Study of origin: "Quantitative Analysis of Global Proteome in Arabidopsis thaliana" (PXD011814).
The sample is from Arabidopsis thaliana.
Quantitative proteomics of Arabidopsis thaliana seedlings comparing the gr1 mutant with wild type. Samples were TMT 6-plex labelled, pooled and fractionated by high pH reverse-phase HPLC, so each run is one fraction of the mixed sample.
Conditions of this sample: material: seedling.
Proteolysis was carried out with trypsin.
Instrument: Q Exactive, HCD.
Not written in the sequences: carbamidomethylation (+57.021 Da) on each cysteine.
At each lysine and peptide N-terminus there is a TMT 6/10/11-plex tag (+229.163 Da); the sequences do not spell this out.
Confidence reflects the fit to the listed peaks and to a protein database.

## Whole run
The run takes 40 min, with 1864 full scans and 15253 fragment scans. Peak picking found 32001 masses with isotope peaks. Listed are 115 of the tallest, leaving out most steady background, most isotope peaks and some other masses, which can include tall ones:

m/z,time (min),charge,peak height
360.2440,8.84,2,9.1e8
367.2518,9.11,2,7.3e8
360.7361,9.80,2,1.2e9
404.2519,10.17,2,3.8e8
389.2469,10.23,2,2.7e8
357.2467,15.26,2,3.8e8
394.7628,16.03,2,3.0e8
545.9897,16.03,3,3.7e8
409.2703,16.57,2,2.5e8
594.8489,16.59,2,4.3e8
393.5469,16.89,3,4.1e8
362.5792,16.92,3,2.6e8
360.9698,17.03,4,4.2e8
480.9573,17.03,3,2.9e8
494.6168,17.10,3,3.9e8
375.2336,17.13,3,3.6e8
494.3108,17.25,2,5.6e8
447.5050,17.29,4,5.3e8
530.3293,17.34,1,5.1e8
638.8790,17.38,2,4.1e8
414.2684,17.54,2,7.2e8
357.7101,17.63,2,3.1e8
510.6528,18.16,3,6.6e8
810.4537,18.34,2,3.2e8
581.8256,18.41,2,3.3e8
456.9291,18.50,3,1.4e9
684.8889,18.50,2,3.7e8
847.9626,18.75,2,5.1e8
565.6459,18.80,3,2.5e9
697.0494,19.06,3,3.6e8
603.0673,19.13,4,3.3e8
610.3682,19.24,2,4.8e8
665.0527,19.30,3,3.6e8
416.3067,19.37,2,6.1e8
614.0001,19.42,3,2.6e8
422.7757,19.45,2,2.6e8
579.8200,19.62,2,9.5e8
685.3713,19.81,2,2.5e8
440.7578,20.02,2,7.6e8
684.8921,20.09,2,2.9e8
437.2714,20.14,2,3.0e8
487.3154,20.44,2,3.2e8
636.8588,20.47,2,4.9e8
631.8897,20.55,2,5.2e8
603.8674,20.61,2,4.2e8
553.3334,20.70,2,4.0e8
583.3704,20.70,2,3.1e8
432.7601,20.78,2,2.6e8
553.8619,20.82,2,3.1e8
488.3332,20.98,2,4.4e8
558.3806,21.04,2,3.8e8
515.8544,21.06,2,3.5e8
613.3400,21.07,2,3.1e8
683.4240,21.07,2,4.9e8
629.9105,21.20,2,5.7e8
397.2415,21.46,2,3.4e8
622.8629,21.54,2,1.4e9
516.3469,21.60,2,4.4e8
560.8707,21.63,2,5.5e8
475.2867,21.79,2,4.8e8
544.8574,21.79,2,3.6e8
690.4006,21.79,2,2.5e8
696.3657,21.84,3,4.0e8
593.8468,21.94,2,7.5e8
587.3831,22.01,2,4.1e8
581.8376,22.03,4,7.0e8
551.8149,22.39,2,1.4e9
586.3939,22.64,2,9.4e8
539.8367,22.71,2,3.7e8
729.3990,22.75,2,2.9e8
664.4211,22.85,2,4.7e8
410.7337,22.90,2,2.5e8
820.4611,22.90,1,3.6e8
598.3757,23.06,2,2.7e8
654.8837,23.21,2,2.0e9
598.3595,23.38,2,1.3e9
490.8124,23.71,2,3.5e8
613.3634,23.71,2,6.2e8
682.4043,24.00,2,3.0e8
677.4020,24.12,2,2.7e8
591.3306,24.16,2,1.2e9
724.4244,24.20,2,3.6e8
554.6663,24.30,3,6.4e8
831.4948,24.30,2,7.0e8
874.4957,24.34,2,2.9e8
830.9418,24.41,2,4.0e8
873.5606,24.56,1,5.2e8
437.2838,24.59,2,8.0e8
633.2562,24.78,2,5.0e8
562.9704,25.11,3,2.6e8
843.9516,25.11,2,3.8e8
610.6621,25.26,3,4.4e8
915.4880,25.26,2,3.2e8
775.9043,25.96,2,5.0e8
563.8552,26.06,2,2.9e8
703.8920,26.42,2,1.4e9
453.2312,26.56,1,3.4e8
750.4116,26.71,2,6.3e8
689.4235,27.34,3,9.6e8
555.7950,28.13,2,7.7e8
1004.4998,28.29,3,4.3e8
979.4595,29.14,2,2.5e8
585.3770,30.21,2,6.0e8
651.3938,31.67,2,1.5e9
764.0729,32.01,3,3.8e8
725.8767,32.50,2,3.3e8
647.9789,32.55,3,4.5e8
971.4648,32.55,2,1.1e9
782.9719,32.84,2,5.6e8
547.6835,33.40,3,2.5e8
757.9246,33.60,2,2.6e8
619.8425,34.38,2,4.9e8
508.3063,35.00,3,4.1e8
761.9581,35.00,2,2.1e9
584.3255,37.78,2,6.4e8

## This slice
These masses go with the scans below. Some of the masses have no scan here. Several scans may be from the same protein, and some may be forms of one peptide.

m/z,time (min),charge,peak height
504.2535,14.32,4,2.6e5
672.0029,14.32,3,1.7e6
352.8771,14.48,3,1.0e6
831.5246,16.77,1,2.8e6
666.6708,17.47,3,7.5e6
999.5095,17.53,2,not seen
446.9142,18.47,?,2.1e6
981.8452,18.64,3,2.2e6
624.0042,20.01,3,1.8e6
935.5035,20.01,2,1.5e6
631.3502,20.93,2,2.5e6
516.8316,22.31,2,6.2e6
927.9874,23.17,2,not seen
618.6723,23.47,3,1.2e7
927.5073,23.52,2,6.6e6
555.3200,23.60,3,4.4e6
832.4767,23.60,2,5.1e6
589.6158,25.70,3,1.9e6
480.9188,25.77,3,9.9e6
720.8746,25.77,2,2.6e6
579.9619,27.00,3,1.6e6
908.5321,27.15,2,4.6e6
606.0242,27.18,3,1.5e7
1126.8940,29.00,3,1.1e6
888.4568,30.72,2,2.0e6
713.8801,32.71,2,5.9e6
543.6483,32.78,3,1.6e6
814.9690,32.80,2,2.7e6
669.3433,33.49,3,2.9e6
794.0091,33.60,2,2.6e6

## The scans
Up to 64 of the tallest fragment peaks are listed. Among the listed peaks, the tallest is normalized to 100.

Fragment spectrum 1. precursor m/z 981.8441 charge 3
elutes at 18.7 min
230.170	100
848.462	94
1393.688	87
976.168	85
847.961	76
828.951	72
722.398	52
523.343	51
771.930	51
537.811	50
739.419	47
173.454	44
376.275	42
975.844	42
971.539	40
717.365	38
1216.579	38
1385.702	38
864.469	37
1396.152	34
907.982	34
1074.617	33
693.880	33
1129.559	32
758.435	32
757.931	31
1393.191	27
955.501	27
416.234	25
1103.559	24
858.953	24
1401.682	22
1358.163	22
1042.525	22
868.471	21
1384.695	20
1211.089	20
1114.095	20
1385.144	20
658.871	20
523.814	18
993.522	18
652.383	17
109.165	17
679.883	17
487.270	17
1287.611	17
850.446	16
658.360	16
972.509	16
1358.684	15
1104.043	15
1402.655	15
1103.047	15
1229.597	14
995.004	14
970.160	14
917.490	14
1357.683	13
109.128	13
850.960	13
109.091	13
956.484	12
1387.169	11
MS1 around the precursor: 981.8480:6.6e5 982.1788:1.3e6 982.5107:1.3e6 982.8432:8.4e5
Interpreted peaks: [(230.170, "tag ion"), (376.275, "y1"), (416.234, "b2"), (487.270, "b3"), (523.343, "y2"), (537.811, "b6++"), (652.383, "y3"), (658.360, "b9++"), (693.880, "b10++"), (717.365, "b5"), (722.398, "b11++"), (739.419, "y4"), (771.930, "b12++"), (828.951, "b13++"), (850.446, "y5-H2O"), (864.469, "b14++"), (868.471, "y5"), (907.982, "b15++"), (955.501, "y6"), (975.844, "parent-H2O+++"), (976.168, "parent-NH3+++"), (995.004, "b17++"), (1042.525, "y7"), (1074.617, "b6"), (1103.047, "b19++"), (1103.559, "b19++ 13C"), (1114.095, "y18++"), (1129.559, "y8"), (1211.089, "b21++"), (1216.579, "y9"), (1287.611, "y10"), (1401.682, "y11")]
Leading candidate: GEATEKPSGAGVNASSSSESEFK (firm, 99%)

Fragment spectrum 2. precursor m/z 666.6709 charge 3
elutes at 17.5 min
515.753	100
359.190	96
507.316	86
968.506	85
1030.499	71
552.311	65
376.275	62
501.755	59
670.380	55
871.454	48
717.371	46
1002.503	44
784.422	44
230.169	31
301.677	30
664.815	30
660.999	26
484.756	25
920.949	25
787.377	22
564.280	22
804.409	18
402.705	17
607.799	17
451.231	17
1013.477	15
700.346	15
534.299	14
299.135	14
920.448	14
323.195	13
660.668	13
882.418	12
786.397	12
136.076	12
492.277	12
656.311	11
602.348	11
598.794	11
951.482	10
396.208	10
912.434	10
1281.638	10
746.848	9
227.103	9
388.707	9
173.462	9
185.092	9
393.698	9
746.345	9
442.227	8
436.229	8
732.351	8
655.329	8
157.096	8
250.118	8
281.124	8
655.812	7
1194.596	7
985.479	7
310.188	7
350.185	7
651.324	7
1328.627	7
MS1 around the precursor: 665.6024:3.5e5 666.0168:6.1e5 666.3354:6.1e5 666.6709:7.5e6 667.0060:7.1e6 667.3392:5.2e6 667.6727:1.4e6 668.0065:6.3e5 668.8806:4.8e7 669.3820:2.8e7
Interpreted peaks: [(136.076, "Y immonium"), (157.096, "internal SP-CO"), (185.092, "internal SP"), (227.103, "internal PE"), (230.169, "tag ion"), (281.124, "internal PSN-H2O"), (299.135, "internal PSN"), (301.677, "b3++"), (350.185, "b4-H2O++"), (359.190, "b4++"), (376.275, "y1"), (393.698, "b5-H2O++"), (402.705, "b5++"), (436.229, "y5++"), (442.227, "b6-H2O++"), (451.231, "b6++"), (484.756, "y6++"), (507.316, "y2"), (515.753, "b7++"), (564.280, "b8++"), (598.794, "b9-H2O++"), (602.348, "b3"), (607.799, "b9++"), (655.812, "b10-H2O++"), (656.311, "b10-H2O++ 13C"), (660.668, "parent-H2O+++"), (660.999, "parent-NH3+++"), (664.815, "b10++"), (670.380, "y3"), (700.346, "b4-NH3"), (717.371, "b4"), (746.345, "b11++"), (746.848, "b11++ 13C"), (784.422, "y4"), (786.397, "b5-H2O"), (787.377, "b5-NH3"), (804.409, "b5"), (871.454, "y5"), (951.482, "y6-NH3"), (968.506, "y6"), (1002.503, "a7"), (1013.477, "b7-NH3"), (1030.499, "b7"), (1194.596, "y8"), (1281.638, "y9"), (1328.627, "b10")]
Leading candidate: RTDDSPEPSNYMK (firm, 99%)

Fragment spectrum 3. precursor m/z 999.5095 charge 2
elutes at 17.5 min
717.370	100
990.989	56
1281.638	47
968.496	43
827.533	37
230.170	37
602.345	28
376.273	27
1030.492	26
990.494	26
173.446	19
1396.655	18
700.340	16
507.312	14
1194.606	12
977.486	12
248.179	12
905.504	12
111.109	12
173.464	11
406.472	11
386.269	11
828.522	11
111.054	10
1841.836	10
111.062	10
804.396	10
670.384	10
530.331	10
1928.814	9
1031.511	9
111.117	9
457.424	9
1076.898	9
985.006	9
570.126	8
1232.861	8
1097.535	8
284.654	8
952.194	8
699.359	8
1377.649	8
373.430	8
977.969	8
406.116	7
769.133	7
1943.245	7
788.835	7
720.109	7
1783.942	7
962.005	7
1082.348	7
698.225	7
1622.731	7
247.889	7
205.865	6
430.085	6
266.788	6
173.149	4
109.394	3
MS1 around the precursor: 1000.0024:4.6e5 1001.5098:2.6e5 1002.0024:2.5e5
Same neutral mass as scan 2, in a different charge state and at about the same time. Shared peaks include scan 2's b5, b7, y1, y2, y3, y6, y8 and y9.
Interpreted peaks: [(230.170, "tag ion"), (376.273, "y1"), (386.269, "b1"), (507.312, "y2"), (602.345, "b3"), (670.384, "y3"), (699.359, "b4-H2O"), (700.340, "b4-NH3"), (717.370, "b4"), (804.396, "b5"), (968.496, "y6"), (990.494, "parent-H2O++"), (990.989, "parent-NH3++"), (1030.492, "b7"), (1097.535, "y7"), (1194.606, "y8"), (1281.638, "y9"), (1396.655, "y10"), (1622.731, "b12")]
Leading candidate: RTDDSPEPSNYMK (good, 90%)

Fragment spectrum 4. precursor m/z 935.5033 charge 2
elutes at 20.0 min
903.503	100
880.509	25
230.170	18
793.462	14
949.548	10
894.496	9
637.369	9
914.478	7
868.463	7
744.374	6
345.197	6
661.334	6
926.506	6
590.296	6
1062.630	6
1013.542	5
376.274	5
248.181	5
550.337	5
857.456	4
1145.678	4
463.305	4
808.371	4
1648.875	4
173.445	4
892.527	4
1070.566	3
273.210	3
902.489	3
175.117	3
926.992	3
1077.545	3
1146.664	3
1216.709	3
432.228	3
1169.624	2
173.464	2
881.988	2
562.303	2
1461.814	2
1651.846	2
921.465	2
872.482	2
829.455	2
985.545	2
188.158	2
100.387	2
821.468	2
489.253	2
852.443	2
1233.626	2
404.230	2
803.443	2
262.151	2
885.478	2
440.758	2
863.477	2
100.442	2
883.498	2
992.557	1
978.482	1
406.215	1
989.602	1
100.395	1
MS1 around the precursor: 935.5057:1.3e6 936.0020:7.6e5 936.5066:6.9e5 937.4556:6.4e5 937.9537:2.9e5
Interpreted peaks: [(230.170, "tag ion"), (345.197, "b1"), (376.274, "y1"), (404.230, "a2"), (432.228, "b2"), (463.305, "y2"), (489.253, "b3"), (550.337, "y3"), (562.303, "a4"), (590.296, "b4"), (637.369, "y4"), (661.334, "b5"), (744.374, "b6-CH4SO"), (793.462, "y6"), (808.371, "b6"), (857.456, "b7-CH4SO"), (892.527, "y7"), (903.503, "parent-CH4SO++"), (914.478, "b8-CH4SO"), (921.465, "b7"), (926.506, "parent-H2O++"), (926.992, "parent-NH3++"), (949.548, "y8"), (978.482, "b8"), (1013.542, "b9-CH4SO"), (1062.630, "y9"), (1070.566, "b10-CH4SO"), (1077.545, "b9"), (1216.709, "y11-CH4SO"), (1233.626, "b11"), (1461.814, "y14-CH4SO")]
Leading candidate: DSGTAM[Oxidation]LGVGVSSSK (firm, 99%)

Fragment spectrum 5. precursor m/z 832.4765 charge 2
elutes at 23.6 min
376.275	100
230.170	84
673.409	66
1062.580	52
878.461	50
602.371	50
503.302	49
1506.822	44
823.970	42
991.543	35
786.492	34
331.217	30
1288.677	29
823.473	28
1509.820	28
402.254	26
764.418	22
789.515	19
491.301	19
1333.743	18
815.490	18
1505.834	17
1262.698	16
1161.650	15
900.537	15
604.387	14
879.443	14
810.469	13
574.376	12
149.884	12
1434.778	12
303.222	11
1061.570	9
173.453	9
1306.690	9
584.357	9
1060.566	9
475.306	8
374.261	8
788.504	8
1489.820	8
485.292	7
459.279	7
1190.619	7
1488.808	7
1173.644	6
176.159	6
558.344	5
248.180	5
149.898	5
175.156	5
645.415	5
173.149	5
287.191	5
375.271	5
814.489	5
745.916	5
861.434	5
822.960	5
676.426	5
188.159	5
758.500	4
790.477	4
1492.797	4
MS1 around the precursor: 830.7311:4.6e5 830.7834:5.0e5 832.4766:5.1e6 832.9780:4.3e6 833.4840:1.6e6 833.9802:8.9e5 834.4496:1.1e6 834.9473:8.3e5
Interpreted peaks: [(230.170, "tag ion"), (303.222, "a1"), (331.217, "b1"), (374.261, "a2"), (376.275, "y1"), (402.254, "b2"), (475.306, "a3"), (485.292, "b3-H2O"), (491.301, "y2"), (503.302, "b3"), (574.376, "a4"), (584.357, "b4-H2O"), (602.371, "b4"), (604.387, "y3"), (645.415, "a5"), (673.409, "b5"), (758.500, "a6"), (764.418, "y4"), (786.492, "b6"), (823.473, "parent-H2O++"), (823.970, "parent-NH3++"), (861.434, "y5-NH3"), (878.461, "y5"), (900.537, "b7"), (991.543, "y6"), (1060.566, "b8"), (1061.570, "b8 13C"), (1062.580, "y7"), (1161.650, "y8"), (1173.644, "b9"), (1262.698, "y9"), (1288.677, "b10"), (1333.743, "y10")]
Leading candidate: TATVAINCLDK (firm, 99%)

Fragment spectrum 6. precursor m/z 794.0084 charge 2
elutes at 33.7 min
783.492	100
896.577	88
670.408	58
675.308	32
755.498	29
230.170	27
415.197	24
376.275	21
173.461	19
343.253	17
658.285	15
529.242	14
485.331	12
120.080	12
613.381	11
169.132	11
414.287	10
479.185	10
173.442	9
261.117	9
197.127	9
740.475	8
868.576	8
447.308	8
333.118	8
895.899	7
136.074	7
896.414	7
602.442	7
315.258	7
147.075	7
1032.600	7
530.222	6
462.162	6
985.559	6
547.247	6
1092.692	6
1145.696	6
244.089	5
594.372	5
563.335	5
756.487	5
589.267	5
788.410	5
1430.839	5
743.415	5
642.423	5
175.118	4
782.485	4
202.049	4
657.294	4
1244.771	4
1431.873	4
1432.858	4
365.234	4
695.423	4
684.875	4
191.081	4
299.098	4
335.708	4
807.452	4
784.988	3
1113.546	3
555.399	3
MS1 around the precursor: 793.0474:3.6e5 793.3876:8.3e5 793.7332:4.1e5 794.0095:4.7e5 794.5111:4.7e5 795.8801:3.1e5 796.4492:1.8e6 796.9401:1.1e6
Interpreted peaks: [(230.170, "tag ion"), (315.258, "a1"), (343.253, "b1"), (376.275, "y1"), (555.399, "b3"), (602.442, "y3"), (985.559, "b7"), (1032.600, "y7"), (1145.696, "y8"), (1244.771, "y9")]
Leading candidate: IVLSEVDILK (good, 90%)

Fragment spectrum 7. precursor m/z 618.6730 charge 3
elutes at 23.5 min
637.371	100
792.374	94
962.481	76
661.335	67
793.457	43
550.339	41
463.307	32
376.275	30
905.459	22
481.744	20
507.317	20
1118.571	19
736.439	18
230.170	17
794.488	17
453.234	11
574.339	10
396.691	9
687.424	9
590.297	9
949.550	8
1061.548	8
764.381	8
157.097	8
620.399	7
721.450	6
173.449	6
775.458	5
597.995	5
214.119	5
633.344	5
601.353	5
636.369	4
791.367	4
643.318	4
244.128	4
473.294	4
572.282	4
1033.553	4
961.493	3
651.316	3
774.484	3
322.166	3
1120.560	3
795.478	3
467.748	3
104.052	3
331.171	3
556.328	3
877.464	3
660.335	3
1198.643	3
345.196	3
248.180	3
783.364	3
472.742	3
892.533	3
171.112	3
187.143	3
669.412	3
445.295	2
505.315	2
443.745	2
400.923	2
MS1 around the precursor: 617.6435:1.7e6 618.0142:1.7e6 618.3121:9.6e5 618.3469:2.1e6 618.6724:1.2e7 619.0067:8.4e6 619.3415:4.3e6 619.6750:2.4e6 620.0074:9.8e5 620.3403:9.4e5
Relative to scan 4, this peptide measures about 15.99 Da lighter. The peaks in common include that scan's b5, y1, y2, y3, y4, y6, y7 and y8. Shifted by that mass: that scan's b6 to 792.374, b7 to 905.459, b8 to 962.481, b9 to 1061.548.
Interpreted peaks: [(104.052, "M immonium"), (157.097, "internal GV"), (171.112, "internal LG"), (214.119, "internal GVG"), (230.170, "tag ion"), (244.128, "internal GVS"), (345.196, "b1"), (376.275, "y1"), (445.295, "y2-H2O"), (463.307, "y2"), (550.339, "y3"), (572.282, "b4-H2O"), (590.297, "b4"), (633.344, "a5"), (637.371, "y4"), (643.318, "b5-H2O"), (661.335, "b5"), (736.439, "y5"), (764.381, "a6"), (792.374, "b6"), (793.457, "y6"), (877.464, "a7"), (892.533, "y7"), (905.459, "b7"), (949.550, "y8"), (962.481, "b8"), (1033.553, "a9"), (1061.548, "b9"), (1118.571, "b10")]
Leading candidate: DSGTAMLGVGVSSSK (firm, 99%)

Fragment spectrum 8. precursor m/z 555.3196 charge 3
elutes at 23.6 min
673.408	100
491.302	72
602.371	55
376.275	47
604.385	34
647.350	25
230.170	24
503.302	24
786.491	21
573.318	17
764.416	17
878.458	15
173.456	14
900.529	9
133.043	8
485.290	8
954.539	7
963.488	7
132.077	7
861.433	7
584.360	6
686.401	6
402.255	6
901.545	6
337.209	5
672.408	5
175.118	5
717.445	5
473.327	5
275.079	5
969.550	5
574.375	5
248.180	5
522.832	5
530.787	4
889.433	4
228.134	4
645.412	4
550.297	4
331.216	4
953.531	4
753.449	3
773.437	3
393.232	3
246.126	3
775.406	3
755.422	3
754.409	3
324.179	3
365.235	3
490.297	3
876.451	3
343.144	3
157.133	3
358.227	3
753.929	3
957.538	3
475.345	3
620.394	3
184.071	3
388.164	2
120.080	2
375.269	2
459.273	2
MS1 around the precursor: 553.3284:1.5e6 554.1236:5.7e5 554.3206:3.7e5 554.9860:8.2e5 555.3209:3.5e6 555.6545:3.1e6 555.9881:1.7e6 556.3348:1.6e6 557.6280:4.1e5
The same neutral mass as scan 5, in a different charge state and at about the same time. Shared peaks include that scan's b5, b6, b7, y1, y2, y3, y4 and y5.
Interpreted peaks: [(133.043, "C(cam) immonium"), (228.134, "internal IN"), (230.170, "tag ion"), (275.079, "internal NC"), (331.216, "b1"), (376.275, "y1"), (388.164, "internal INC"), (402.255, "b2"), (485.290, "b3-H2O"), (491.302, "y2"), (503.302, "b3"), (574.375, "a4"), (584.360, "b4-H2O"), (602.371, "b4"), (604.385, "y3"), (645.412, "a5"), (673.408, "b5"), (764.416, "y4"), (786.491, "b6"), (861.433, "y5-NH3"), (878.458, "y5"), (900.529, "b7")]
Leading candidate: TATVAINCLDK (firm, 99%)

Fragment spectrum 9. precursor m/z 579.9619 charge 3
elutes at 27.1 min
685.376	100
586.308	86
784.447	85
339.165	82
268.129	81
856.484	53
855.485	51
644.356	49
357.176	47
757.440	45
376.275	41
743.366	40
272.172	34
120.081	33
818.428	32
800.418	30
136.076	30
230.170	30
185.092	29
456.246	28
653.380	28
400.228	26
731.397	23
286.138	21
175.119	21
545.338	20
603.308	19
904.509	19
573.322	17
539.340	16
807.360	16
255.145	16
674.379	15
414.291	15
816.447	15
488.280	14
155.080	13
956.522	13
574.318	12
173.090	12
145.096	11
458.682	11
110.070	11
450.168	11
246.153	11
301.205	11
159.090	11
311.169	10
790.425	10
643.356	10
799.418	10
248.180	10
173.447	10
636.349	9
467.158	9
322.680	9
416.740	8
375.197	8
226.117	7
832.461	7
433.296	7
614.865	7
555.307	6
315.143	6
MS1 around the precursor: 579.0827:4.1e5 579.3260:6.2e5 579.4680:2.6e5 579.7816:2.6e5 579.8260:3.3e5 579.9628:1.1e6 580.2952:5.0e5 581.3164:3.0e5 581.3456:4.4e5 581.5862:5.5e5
Interpreted peaks: [(175.119, "y1"), (230.170, "tag ion"), (246.153, "y2"), (301.205, "b1"), (375.197, "y3"), (414.291, "b2"), (488.280, "y4"), (545.338, "b3"), (603.308, "y5"), (674.379, "b4"), (731.397, "b5"), (743.366, "y7-CH4SO"), (800.418, "b6-H2O"), (807.360, "y7"), (818.428, "b6")]
Leading candidate: AIMEGSLGM[Oxidation]DLEAR (good, 90%)

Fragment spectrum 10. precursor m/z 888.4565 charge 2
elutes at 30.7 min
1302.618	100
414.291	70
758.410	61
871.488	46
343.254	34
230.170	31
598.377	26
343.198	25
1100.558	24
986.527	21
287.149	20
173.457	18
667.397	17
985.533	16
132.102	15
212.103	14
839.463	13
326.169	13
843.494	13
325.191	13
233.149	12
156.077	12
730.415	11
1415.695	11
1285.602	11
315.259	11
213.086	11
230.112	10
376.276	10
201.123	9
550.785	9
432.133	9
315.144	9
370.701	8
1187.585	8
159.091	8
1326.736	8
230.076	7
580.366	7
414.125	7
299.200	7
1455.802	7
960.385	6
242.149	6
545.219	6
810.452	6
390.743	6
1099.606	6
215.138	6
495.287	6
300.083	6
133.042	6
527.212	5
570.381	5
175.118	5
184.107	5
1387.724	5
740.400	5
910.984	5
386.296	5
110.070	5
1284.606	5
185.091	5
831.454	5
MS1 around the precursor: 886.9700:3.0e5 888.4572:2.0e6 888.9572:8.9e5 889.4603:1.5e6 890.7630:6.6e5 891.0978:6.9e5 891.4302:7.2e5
Interpreted peaks: [(132.102, "y1"), (133.042, "C(cam) immonium"), (185.091, "internal PS"), (212.103, "internal QT-H2O"), (215.138, "y2-H2O"), (230.076, "internal ND"), (230.112, "internal QT"), (230.170, "tag ion"), (233.149, "y2"), (242.149, "internal IQ"), (315.259, "a1"), (343.198, "y3-H2O"), (343.254, "b1"), (386.296, "a2"), (414.291, "b2"), (432.133, "internal NDSD"), (570.381, "a4"), (580.366, "b4-H2O"), (598.377, "b4"), (730.415, "a5"), (740.400, "b5-H2O"), (758.410, "b5"), (843.494, "a6"), (871.488, "b6"), (985.533, "b7"), (1100.558, "b8"), (1187.585, "b9"), (1284.606, "b10-H2O"), (1285.602, "b10-NH3"), (1302.618, "b10"), (1415.695, "b11")]
Leading candidate: IAPSCLNDSDIQTL (firm, 99%)

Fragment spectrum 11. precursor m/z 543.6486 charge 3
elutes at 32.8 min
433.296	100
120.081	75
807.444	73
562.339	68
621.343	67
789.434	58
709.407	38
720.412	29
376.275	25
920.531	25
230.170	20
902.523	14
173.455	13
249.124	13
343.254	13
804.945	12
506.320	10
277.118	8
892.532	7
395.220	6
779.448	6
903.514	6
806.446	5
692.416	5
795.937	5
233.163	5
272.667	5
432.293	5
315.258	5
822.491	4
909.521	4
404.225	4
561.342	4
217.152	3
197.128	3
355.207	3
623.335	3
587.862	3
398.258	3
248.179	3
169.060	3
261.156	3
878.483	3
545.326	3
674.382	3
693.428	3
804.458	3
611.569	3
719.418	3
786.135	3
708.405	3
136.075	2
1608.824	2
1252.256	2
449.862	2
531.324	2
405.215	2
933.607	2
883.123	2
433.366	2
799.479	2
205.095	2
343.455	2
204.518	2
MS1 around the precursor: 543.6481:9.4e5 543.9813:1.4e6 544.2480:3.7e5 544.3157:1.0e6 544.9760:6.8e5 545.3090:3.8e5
Interpreted peaks: [(120.081, "F immonium"), (136.075, "Y immonium"), (217.152, "y2++"), (230.170, "tag ion"), (249.124, "internal FE-CO"), (272.667, "y3-H2O++"), (277.118, "internal FE"), (315.258, "a1"), (343.254, "b1"), (355.207, "y4++"), (376.275, "y1"), (433.296, "y2"), (506.320, "b2"), (562.339, "y3"), (621.343, "b3"), (692.416, "a4"), (709.407, "y4"), (720.412, "b4"), (779.448, "a5"), (789.434, "b5-H2O"), (807.444, "b5"), (822.491, "y5"), (892.532, "a6"), (902.523, "b6-H2O"), (909.521, "y6"), (920.531, "b6")]
Leading candidate: LYDVSLFEGK (firm, 99%)

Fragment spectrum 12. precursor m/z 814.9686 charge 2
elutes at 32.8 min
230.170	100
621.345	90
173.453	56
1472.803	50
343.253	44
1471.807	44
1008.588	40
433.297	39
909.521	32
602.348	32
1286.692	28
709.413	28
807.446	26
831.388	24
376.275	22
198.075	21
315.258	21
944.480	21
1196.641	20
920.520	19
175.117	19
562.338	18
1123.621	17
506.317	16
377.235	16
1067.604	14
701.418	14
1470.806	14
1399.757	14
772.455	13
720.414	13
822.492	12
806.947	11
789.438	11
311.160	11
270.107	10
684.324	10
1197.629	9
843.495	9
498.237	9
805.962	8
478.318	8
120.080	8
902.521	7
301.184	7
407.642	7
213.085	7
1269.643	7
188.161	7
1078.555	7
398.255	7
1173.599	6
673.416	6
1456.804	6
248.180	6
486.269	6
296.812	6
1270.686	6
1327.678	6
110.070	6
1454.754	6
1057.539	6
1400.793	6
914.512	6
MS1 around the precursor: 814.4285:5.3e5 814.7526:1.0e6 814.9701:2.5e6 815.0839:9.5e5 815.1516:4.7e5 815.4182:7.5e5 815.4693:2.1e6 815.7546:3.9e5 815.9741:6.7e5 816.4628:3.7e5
The same neutral mass as scan 11, in a different charge state and at about the same time. Recurring here: that scan's b5, b6, y1, y2, y3, y4, y5 and y6.
Interpreted peaks: [(120.080, "F immonium"), (230.170, "tag ion"), (315.258, "a1"), (343.253, "b1"), (376.275, "y1"), (433.297, "y2"), (478.318, "a2"), (506.317, "b2"), (562.338, "y3"), (621.345, "b3"), (709.413, "y4"), (720.414, "b4"), (789.438, "b5-H2O"), (805.962, "parent-H2O++"), (807.446, "b5"), (822.492, "y5"), (902.521, "b6-H2O"), (909.521, "y6"), (920.520, "b6"), (1008.588, "y7"), (1067.604, "b7"), (1123.621, "y8"), (1196.641, "b8"), (1269.643, "y9-NH3"), (1286.692, "y9")]
Leading candidate: LYDVSLFEGK (firm, 99%)

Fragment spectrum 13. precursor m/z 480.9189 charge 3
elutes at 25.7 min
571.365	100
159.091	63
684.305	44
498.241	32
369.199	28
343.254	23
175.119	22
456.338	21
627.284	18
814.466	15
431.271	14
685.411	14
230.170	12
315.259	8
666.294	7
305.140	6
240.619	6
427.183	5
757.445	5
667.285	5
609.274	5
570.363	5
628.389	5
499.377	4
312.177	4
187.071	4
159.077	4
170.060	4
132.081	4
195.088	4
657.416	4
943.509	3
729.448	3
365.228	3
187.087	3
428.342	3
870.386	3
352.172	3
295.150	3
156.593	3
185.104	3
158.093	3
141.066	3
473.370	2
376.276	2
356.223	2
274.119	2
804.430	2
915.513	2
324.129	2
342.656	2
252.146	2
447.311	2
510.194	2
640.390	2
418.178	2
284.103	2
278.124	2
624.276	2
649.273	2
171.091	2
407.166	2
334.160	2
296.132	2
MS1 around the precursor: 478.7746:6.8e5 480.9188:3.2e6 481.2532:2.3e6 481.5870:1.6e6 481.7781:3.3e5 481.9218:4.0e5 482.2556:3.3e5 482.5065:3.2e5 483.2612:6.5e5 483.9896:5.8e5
Interpreted peaks: [(156.593, "y2++"), (158.093, "y1-NH3"), (159.077, "internal GE-CO"), (159.091, "W immonium"), (175.119, "y1"), (185.104, "y3++"), (187.071, "internal GE"), (195.088, "internal GH"), (230.170, "tag ion"), (240.619, "y4-H2O++"), (295.150, "y2-NH3"), (305.140, "y5-H2O++"), (312.177, "y2"), (315.259, "a1"), (324.129, "internal EGH"), (342.656, "y6++"), (343.254, "b1"), (352.172, "y3-NH3"), (369.199, "y3"), (427.183, "y7-NH3++"), (428.342, "a2"), (456.338, "b2"), (498.241, "y4"), (571.365, "b3"), (609.274, "y5-H2O"), (627.284, "y5"), (666.294, "y6-H2O"), (667.285, "y6-NH3"), (684.305, "y6"), (729.448, "a4"), (757.445, "b4"), (814.466, "b5"), (870.386, "y7"), (915.513, "a6"), (943.509, "b6")]
Leading candidate: LLDWGEEGHR (firm, 99%)

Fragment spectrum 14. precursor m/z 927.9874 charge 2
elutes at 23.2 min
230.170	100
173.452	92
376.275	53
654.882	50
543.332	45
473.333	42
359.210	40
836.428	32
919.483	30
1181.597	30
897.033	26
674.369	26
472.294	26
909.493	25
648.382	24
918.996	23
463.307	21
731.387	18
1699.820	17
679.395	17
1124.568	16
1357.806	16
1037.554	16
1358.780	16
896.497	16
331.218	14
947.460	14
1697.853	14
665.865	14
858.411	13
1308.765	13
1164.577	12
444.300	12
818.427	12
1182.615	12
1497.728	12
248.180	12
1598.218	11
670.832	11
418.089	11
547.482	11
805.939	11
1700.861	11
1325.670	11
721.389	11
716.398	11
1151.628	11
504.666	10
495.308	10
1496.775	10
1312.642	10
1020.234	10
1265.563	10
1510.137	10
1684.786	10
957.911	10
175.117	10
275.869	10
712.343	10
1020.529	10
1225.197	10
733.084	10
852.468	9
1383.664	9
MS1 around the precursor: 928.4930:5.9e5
Interpreted peaks: [(230.170, "tag ion"), (331.218, "a1"), (359.210, "b1"), (376.275, "y1"), (444.300, "a2"), (463.307, "y2"), (472.294, "b2"), (543.332, "b3"), (648.382, "y4"), (674.369, "b4"), (731.387, "b5"), (818.427, "b6"), (852.468, "y6"), (909.493, "y7"), (918.996, "parent-H2O++"), (919.483, "parent-NH3++"), (1020.529, "y8-NH3"), (1037.554, "y8"), (1124.568, "y9"), (1164.577, "y10-NH3"), (1181.597, "y10"), (1312.642, "y11"), (1383.664, "y12"), (1496.775, "y13")]
Leading candidate: ELAMGSQGGFGQSK (good, 90%)

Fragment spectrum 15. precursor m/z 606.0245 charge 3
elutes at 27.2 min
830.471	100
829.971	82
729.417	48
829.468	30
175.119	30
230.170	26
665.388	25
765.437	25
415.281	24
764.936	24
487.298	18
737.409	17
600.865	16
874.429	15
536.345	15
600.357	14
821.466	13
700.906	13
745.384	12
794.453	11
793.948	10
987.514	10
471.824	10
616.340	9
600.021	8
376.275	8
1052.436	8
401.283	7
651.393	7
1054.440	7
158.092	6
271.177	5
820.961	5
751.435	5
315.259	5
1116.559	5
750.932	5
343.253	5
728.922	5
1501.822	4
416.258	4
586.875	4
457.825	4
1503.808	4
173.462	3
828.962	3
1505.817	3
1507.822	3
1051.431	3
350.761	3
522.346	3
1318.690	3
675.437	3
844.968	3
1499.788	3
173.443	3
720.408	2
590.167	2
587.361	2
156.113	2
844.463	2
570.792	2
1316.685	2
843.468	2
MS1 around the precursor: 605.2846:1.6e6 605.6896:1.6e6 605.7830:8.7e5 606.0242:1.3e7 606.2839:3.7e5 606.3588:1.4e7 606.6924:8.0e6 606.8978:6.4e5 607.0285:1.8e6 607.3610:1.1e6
Interpreted peaks: [(158.092, "y1-NH3"), (175.119, "y1"), (230.170, "tag ion"), (271.177, "y2-NH3"), (315.259, "a1"), (343.253, "b1"), (350.761, "b2++"), (415.281, "b3++"), (416.258, "y4"), (471.824, "b4++"), (487.298, "y5"), (536.345, "b5++"), (600.021, "parent-H2O+++"), (600.357, "parent-H2O+++ 13C"), (600.865, "b6++"), (616.340, "y6"), (665.388, "b7++"), (700.906, "b8++"), (720.408, "b9-H2O++"), (729.417, "b9++"), (737.409, "y11++"), (745.384, "y7"), (764.936, "b10++"), (765.437, "b10++ 13C"), (874.429, "y8"), (987.514, "y9"), (1116.559, "y10")]
Leading candidate: IKEIEEEAGALR (firm, 99%)

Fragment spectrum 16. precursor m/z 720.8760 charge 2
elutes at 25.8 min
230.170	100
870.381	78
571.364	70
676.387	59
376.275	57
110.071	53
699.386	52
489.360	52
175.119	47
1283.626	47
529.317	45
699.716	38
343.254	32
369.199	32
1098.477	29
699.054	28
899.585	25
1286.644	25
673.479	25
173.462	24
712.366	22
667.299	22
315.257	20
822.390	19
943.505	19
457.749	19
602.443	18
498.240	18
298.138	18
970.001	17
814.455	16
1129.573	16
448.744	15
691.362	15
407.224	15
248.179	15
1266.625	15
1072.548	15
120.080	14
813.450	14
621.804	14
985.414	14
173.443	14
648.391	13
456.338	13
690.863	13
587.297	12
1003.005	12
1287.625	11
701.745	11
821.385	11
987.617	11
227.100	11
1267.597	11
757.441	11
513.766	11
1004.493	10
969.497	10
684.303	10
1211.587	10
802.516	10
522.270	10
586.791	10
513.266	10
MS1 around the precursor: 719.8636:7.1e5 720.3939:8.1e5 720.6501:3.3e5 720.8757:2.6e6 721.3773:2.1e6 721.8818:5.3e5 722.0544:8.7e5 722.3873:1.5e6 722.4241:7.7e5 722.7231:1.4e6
Same neutral mass as scan 13, at another charge and at about the same time. Recurring here: scan 13's b4, b5, b6, y1, y3, y4, y6 and y7.
Interpreted peaks: [(110.071, "H immonium"), (175.119, "y1"), (230.170, "tag ion"), (315.257, "a1"), (343.254, "b1"), (369.199, "y3"), (456.338, "b2"), (498.240, "y4"), (571.364, "b3"), (684.303, "y6"), (712.366, "parent-NH3++"), (757.441, "b4"), (814.455, "b5"), (870.381, "y7"), (943.505, "b6"), (985.414, "y8"), (1072.548, "b7"), (1129.573, "b8"), (1266.625, "b9")]
Leading candidate: LLDWGEEGHR (firm, 99%)
Likely interfering peptide: GIEFHTEESPEAIIK/3 at m/z 720.06, with y1 376.275, y2 489.360, b3 529.317, y3 602.443, y4 673.479, b4 676.387, y5 802.516

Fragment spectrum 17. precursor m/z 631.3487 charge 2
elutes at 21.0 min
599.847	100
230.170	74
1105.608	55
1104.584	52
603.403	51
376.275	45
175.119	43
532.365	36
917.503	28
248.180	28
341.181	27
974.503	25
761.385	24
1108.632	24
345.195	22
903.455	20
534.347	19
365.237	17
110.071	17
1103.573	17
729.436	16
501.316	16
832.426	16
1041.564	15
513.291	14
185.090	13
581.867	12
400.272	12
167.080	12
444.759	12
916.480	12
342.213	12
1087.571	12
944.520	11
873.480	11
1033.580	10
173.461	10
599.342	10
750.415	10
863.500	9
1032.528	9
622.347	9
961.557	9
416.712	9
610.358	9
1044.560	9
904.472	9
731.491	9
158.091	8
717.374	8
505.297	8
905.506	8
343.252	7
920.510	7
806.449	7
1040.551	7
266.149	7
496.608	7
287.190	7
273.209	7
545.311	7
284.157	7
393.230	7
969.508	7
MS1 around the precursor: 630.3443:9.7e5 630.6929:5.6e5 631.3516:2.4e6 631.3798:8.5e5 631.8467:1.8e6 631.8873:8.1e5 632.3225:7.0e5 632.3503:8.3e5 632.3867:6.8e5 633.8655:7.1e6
Interpreted peaks: [(158.091, "y1-NH3"), (175.119, "y1"), (230.170, "tag ion"), (342.213, "y3-NH3"), (345.195, "b1"), (501.316, "y5"), (545.311, "b3"), (622.347, "parent-H2O++"), (761.385, "b5"), (832.426, "b6"), (903.455, "b7"), (917.503, "y9"), (974.503, "b8"), (1087.571, "b9")]
Leading candidate: DSLSEAAALR (firm, 99%)

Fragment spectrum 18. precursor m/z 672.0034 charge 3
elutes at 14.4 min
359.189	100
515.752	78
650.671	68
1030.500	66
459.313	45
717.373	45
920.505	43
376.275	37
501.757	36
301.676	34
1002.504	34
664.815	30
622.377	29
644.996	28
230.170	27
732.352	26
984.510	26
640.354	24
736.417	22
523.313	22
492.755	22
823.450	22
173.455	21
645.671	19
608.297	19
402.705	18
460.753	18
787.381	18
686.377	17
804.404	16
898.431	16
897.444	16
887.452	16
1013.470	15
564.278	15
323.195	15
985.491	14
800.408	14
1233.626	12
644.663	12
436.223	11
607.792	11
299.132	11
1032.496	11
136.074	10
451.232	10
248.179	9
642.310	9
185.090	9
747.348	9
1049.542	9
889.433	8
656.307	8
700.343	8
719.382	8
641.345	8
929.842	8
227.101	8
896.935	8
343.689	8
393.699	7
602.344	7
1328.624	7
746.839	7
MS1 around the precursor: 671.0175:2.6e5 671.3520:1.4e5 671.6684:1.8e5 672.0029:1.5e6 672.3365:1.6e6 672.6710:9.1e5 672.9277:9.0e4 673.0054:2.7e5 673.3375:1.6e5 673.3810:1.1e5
Against scan 3, this peptide measures about 15.98 Da heavier. Recurring here: that scan's b3, b4, b5, b7 and y1. Shifted by that mass: scan 3's y3 to 686.377.
Interpreted peaks: [(136.074, "Y immonium"), (185.090, "internal SP"), (227.101, "internal PE"), (230.170, "tag ion"), (299.132, "internal PSN"), (301.676, "b3++"), (343.689, "y3++"), (359.189, "b4++"), (376.275, "y1"), (393.699, "b5-H2O++"), (402.705, "b5++"), (451.232, "b6++"), (459.313, "y2-CH4SO"), (460.753, "y6-CH4SO++"), (492.755, "y6++"), (515.752, "b7++"), (523.313, "y2"), (564.278, "b8++"), (602.344, "b3"), (607.792, "b9++"), (622.377, "y3-CH4SO"), (650.671, "parent-CH4SO+++"), (656.307, "b10-NH3++"), (664.815, "b10++"), (686.377, "y3"), (700.343, "b4-NH3"), (717.373, "b4"), (736.417, "y4-CH4SO"), (787.381, "b5-NH3"), (800.408, "y4"), (804.404, "b5"), (823.450, "y5-CH4SO"), (887.452, "y5"), (920.505, "y6-CH4SO"), (984.510, "y6"), (1002.504, "a7"), (1013.470, "b7-NH3"), (1030.500, "b7"), (1049.542, "y7-CH4SO"), (1233.626, "y9-CH4SO"), (1328.624, "b10")]
Leading candidate: RTDDSPEPSNYM[Oxidation]K (firm, 99%)

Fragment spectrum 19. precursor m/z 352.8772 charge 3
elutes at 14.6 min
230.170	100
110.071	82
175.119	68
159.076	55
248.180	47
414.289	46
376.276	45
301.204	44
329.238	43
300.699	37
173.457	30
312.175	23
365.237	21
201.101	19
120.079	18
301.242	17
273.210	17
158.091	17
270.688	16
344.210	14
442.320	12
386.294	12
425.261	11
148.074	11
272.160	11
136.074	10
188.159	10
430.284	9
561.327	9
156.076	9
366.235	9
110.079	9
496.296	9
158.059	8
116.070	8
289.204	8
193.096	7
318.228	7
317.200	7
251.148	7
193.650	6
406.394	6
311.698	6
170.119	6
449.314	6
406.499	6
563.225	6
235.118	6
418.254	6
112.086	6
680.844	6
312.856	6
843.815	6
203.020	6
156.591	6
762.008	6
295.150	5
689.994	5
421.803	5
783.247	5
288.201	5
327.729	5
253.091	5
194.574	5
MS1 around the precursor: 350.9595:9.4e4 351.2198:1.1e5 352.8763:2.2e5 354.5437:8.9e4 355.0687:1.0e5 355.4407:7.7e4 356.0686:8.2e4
Interpreted peaks: [(110.071, "H immonium"), (112.086, "R-NH3 immonium"), (156.591, "y2++"), (158.091, "y1-NH3"), (175.119, "y1"), (230.170, "tag ion"), (273.210, "a1"), (295.150, "y2-NH3"), (301.204, "b1"), (312.175, "y2"), (386.294, "a2"), (414.289, "b2"), (425.261, "y3"), (496.296, "y4"), (561.327, "b3")]
Leading candidate: AIM[Oxidation]ALHR (good, 85%); alternatively none of these (speculative, 15%)

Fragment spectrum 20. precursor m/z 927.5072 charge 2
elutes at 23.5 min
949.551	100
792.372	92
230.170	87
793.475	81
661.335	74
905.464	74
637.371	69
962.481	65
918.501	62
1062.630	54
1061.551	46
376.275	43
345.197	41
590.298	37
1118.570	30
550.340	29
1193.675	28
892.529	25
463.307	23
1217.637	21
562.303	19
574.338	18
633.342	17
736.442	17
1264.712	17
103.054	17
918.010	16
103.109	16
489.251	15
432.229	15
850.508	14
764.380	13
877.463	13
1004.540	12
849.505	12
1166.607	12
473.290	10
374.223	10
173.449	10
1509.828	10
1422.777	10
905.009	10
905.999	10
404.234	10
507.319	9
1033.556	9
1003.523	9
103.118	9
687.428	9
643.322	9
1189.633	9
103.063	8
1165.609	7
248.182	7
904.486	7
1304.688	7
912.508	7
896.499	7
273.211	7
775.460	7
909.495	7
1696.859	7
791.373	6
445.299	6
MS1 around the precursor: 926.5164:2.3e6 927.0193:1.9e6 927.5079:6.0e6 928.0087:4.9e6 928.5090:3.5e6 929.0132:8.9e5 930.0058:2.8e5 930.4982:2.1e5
The same neutral mass as scan 7, in a different charge state and at about the same time. The peaks in common include that scan's b10, y1, y2, y3, y4, y5, y7 and y8.
Interpreted peaks: [(230.170, "tag ion"), (345.197, "b1"), (376.275, "y1"), (404.234, "a2"), (432.229, "b2"), (445.299, "y2-H2O"), (463.307, "y2"), (489.251, "b3"), (550.340, "y3"), (562.303, "a4"), (590.298, "b4"), (633.342, "a5"), (637.371, "y4"), (643.322, "b5-H2O"), (661.335, "b5"), (736.442, "y5"), (764.380, "a6"), (792.372, "b6"), (877.463, "a7"), (892.529, "y7"), (905.464, "b7"), (918.501, "parent-H2O++"), (949.551, "y8"), (962.481, "b8"), (1033.556, "a9"), (1061.551, "b9"), (1062.630, "y9"), (1118.570, "b10"), (1193.675, "y10"), (1217.637, "b11"), (1264.712, "y11"), (1422.777, "y13")]
Leading candidate: DSGTAMLGVGVSSSK (firm, 99%)

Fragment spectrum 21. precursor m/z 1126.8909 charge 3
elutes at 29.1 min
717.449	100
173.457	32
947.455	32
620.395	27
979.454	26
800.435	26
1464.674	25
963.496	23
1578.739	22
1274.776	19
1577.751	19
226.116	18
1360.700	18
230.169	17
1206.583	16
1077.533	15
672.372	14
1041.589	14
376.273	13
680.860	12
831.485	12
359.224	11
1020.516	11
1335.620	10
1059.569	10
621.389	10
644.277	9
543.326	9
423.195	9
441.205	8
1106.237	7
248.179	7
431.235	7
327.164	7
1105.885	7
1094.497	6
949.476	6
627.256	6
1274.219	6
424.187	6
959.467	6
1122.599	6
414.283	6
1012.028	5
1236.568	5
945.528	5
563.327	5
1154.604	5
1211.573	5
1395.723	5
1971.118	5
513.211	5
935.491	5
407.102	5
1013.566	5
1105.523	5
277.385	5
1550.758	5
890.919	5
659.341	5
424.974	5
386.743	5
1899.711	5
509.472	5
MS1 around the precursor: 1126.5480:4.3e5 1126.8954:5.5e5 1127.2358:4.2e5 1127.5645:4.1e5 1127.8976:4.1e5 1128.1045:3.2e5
Interpreted peaks: [(226.116, "internal PQ"), (230.169, "tag ion"), (327.164, "internal PQT"), (359.224, "y4++"), (376.273, "y1"), (414.283, "b2"), (423.195, "internal NNPP"), (543.326, "b3"), (620.395, "y3"), (644.277, "internal PGFNNN"), (672.372, "b4"), (680.860, "y10++"), (717.449, "y4"), (800.435, "b5"), (831.485, "y5"), (935.491, "a6"), (945.528, "y6"), (949.476, "y15-NH3++"), (963.496, "b6"), (1020.516, "b7"), (1059.569, "y7"), (1077.533, "b8"), (1206.583, "b9"), (1335.620, "b10"), (1360.700, "y10"), (1464.674, "b11"), (1577.751, "b12")]
Leading candidate: ALEEQYGGEEELPQTN[Deamidated]PGFNNNPPFK (fair, 65%); alternatively ALEEQYGGEEELPQTNPGFNNNPPFK picked at isotope +1 (speculative, 15%); alternatively ALEEQYGGEEELPQ[Deamidated]TNPGFNNNPPFK (speculative, 5%)

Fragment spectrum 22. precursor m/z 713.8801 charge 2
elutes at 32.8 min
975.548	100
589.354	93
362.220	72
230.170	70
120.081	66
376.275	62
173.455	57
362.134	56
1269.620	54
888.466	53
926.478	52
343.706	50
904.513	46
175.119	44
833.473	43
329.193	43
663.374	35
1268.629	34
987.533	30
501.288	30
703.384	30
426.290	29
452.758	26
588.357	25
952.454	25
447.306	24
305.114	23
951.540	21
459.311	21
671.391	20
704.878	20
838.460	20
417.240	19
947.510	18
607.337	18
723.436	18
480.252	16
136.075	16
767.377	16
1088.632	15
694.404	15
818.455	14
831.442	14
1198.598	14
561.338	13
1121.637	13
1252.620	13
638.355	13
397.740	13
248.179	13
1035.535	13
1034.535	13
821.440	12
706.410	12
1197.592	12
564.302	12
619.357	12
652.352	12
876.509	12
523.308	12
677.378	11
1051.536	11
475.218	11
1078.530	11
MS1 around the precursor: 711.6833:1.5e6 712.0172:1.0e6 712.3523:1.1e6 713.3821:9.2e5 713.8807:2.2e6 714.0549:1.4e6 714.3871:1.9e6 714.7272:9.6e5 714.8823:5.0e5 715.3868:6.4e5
Interpreted peaks: [(120.081, "F immonium"), (175.119, "y1"), (230.170, "tag ion"), (480.252, "y4"), (501.288, "b3"), (671.391, "b5"), (704.878, "parent-H2O++"), (818.455, "b6"), (926.478, "y8"), (947.510, "b7"), (1034.535, "b8"), (1035.535, "b8 13C"), (1252.620, "b10")]
Leading candidate: GVDGLFESFAR (firm, 99%)

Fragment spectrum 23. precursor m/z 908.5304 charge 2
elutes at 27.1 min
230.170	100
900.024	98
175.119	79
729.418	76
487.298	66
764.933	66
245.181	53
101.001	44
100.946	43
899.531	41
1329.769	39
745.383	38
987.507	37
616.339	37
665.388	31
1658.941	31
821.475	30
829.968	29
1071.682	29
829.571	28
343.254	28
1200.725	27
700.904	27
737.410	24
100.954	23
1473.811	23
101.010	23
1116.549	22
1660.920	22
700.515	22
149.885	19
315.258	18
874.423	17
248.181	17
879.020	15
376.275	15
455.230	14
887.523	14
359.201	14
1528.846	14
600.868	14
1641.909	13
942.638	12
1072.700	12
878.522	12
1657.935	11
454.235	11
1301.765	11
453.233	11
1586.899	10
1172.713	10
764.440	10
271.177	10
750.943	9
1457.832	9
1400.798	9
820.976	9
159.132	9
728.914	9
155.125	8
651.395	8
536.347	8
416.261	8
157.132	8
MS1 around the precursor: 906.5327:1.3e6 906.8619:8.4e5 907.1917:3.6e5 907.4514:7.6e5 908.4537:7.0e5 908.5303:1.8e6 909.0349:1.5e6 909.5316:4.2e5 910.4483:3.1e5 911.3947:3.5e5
The same neutral mass as scan 15, at another charge and at about the same time. The peaks in common include that scan's y4, y5, y6, y7, y8, y9, y10 and y11++.
Interpreted peaks: [(175.119, "y1"), (230.170, "tag ion"), (271.177, "y2-NH3"), (315.258, "a1"), (343.254, "b1"), (416.261, "y4"), (487.298, "y5"), (600.868, "b6++"), (616.339, "y6"), (665.388, "b7++"), (700.515, "b2"), (700.904, "b8++"), (729.418, "b9++"), (737.410, "y11++"), (745.383, "y7"), (764.933, "b10++"), (821.475, "b11++"), (874.423, "y8"), (899.531, "parent-H2O++"), (900.024, "parent-NH3++"), (942.638, "b4"), (987.507, "y9"), (1071.682, "b5"), (1116.549, "y10"), (1200.725, "b6"), (1301.765, "a7"), (1329.769, "b7"), (1400.798, "b8"), (1457.832, "b9"), (1473.811, "y11"), (1528.846, "b10")]
Leading candidate: IKEIEEEAGALR (firm, 99%)

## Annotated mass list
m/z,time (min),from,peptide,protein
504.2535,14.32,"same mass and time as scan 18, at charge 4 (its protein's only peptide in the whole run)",RTDDSPEPSNYM[Oxidation]K,MLP329 (rests on one peptide)
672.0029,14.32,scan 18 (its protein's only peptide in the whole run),RTDDSPEPSNYM[Oxidation]K,MLP329 (rests on one peptide)
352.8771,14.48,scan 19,AIM[Oxidation]ALHR,At1g31730
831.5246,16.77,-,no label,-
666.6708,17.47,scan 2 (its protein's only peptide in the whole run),RTDDSPEPSNYMK,MLP329 (rests on one peptide)
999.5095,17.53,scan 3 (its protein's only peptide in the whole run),RTDDSPEPSNYMK,MLP329 (rests on one peptide)
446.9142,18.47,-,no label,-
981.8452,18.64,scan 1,GEATEKPSGAGVNASSSSESEFK,PTEN2A
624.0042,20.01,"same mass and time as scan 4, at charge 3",DSGTAM[Oxidation]LGVGVSSSK,FTSZ1
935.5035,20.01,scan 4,DSGTAM[Oxidation]LGVGVSSSK,FTSZ1
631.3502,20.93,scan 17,DSLSEAAALR,SEC10a (or a close relative)
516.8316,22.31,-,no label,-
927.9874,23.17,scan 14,ELAMGSQGGFGQSK,At1g31730
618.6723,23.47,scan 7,DSGTAMLGVGVSSSK,FTSZ1
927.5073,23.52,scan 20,DSGTAMLGVGVSSSK,FTSZ1
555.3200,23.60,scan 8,TATVAINCLDK,ALDH3F1
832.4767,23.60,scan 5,TATVAINCLDK,ALDH3F1
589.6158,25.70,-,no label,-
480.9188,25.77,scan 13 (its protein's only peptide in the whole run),LLDWGEEGHR,CBC1 (or a close relative) (rests on one peptide)
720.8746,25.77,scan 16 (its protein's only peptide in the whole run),LLDWGEEGHR,CBC1 (or a close relative) (rests on one peptide)
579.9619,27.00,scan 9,AIMEGSLGM[Oxidation]DLEAR,ALDH3F1
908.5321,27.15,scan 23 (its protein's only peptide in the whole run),IKEIEEEAGALR,PABN1 (rests on one peptide)
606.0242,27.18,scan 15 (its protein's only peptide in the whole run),IKEIEEEAGALR,PABN1 (rests on one peptide)
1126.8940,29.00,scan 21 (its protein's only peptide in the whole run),ALEEQYGGEEELPQTN[Deamidated]PGFNNNPPFK (uncertain),UBP12 (rests on one peptide)
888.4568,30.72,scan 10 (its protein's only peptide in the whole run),IAPSCLNDSDIQTL,GLCAK1 (rests on one peptide)
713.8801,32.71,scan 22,GVDGLFESFAR,SEC10a (or a close relative)
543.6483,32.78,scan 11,LYDVSLFEGK,PTEN2A
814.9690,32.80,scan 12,LYDVSLFEGK,PTEN2A
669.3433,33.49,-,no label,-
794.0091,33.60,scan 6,IVLSEVDILK,At1g31730

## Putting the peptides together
- Scans 1, 11 and 12: 2 peptides of Phosphatidylinositol 3,4,5-trisphosphate 3-phosphatase and protein-tyrosine-phosphatase PTEN2A (PTEN2A, Q9LT75). These scans cover residues 214-223 and 569-591 of its 611 residues.
- Scans 5, 8 and 9: 2 peptides of Aldehyde dehydrogenase family 3 member F1 (ALDH3F1, Q70E96). These scans cover residues 74-84 and 439-452 of its 484 residues.
- Scans 6, 14 and 19: 3 peptides of AP-4 complex subunit epsilon (At1g31730, Q8L7A9). These scans cover residues 10-23, 44-53 and 177-183 of its 938 residues.
- Scans 17 and 22: 2 peptides of Exocyst complex component SEC10a (SEC10a, X5JA13). These scans cover residues 138-148 and 553-562 of its 825 residues. Each could also come from a close relative.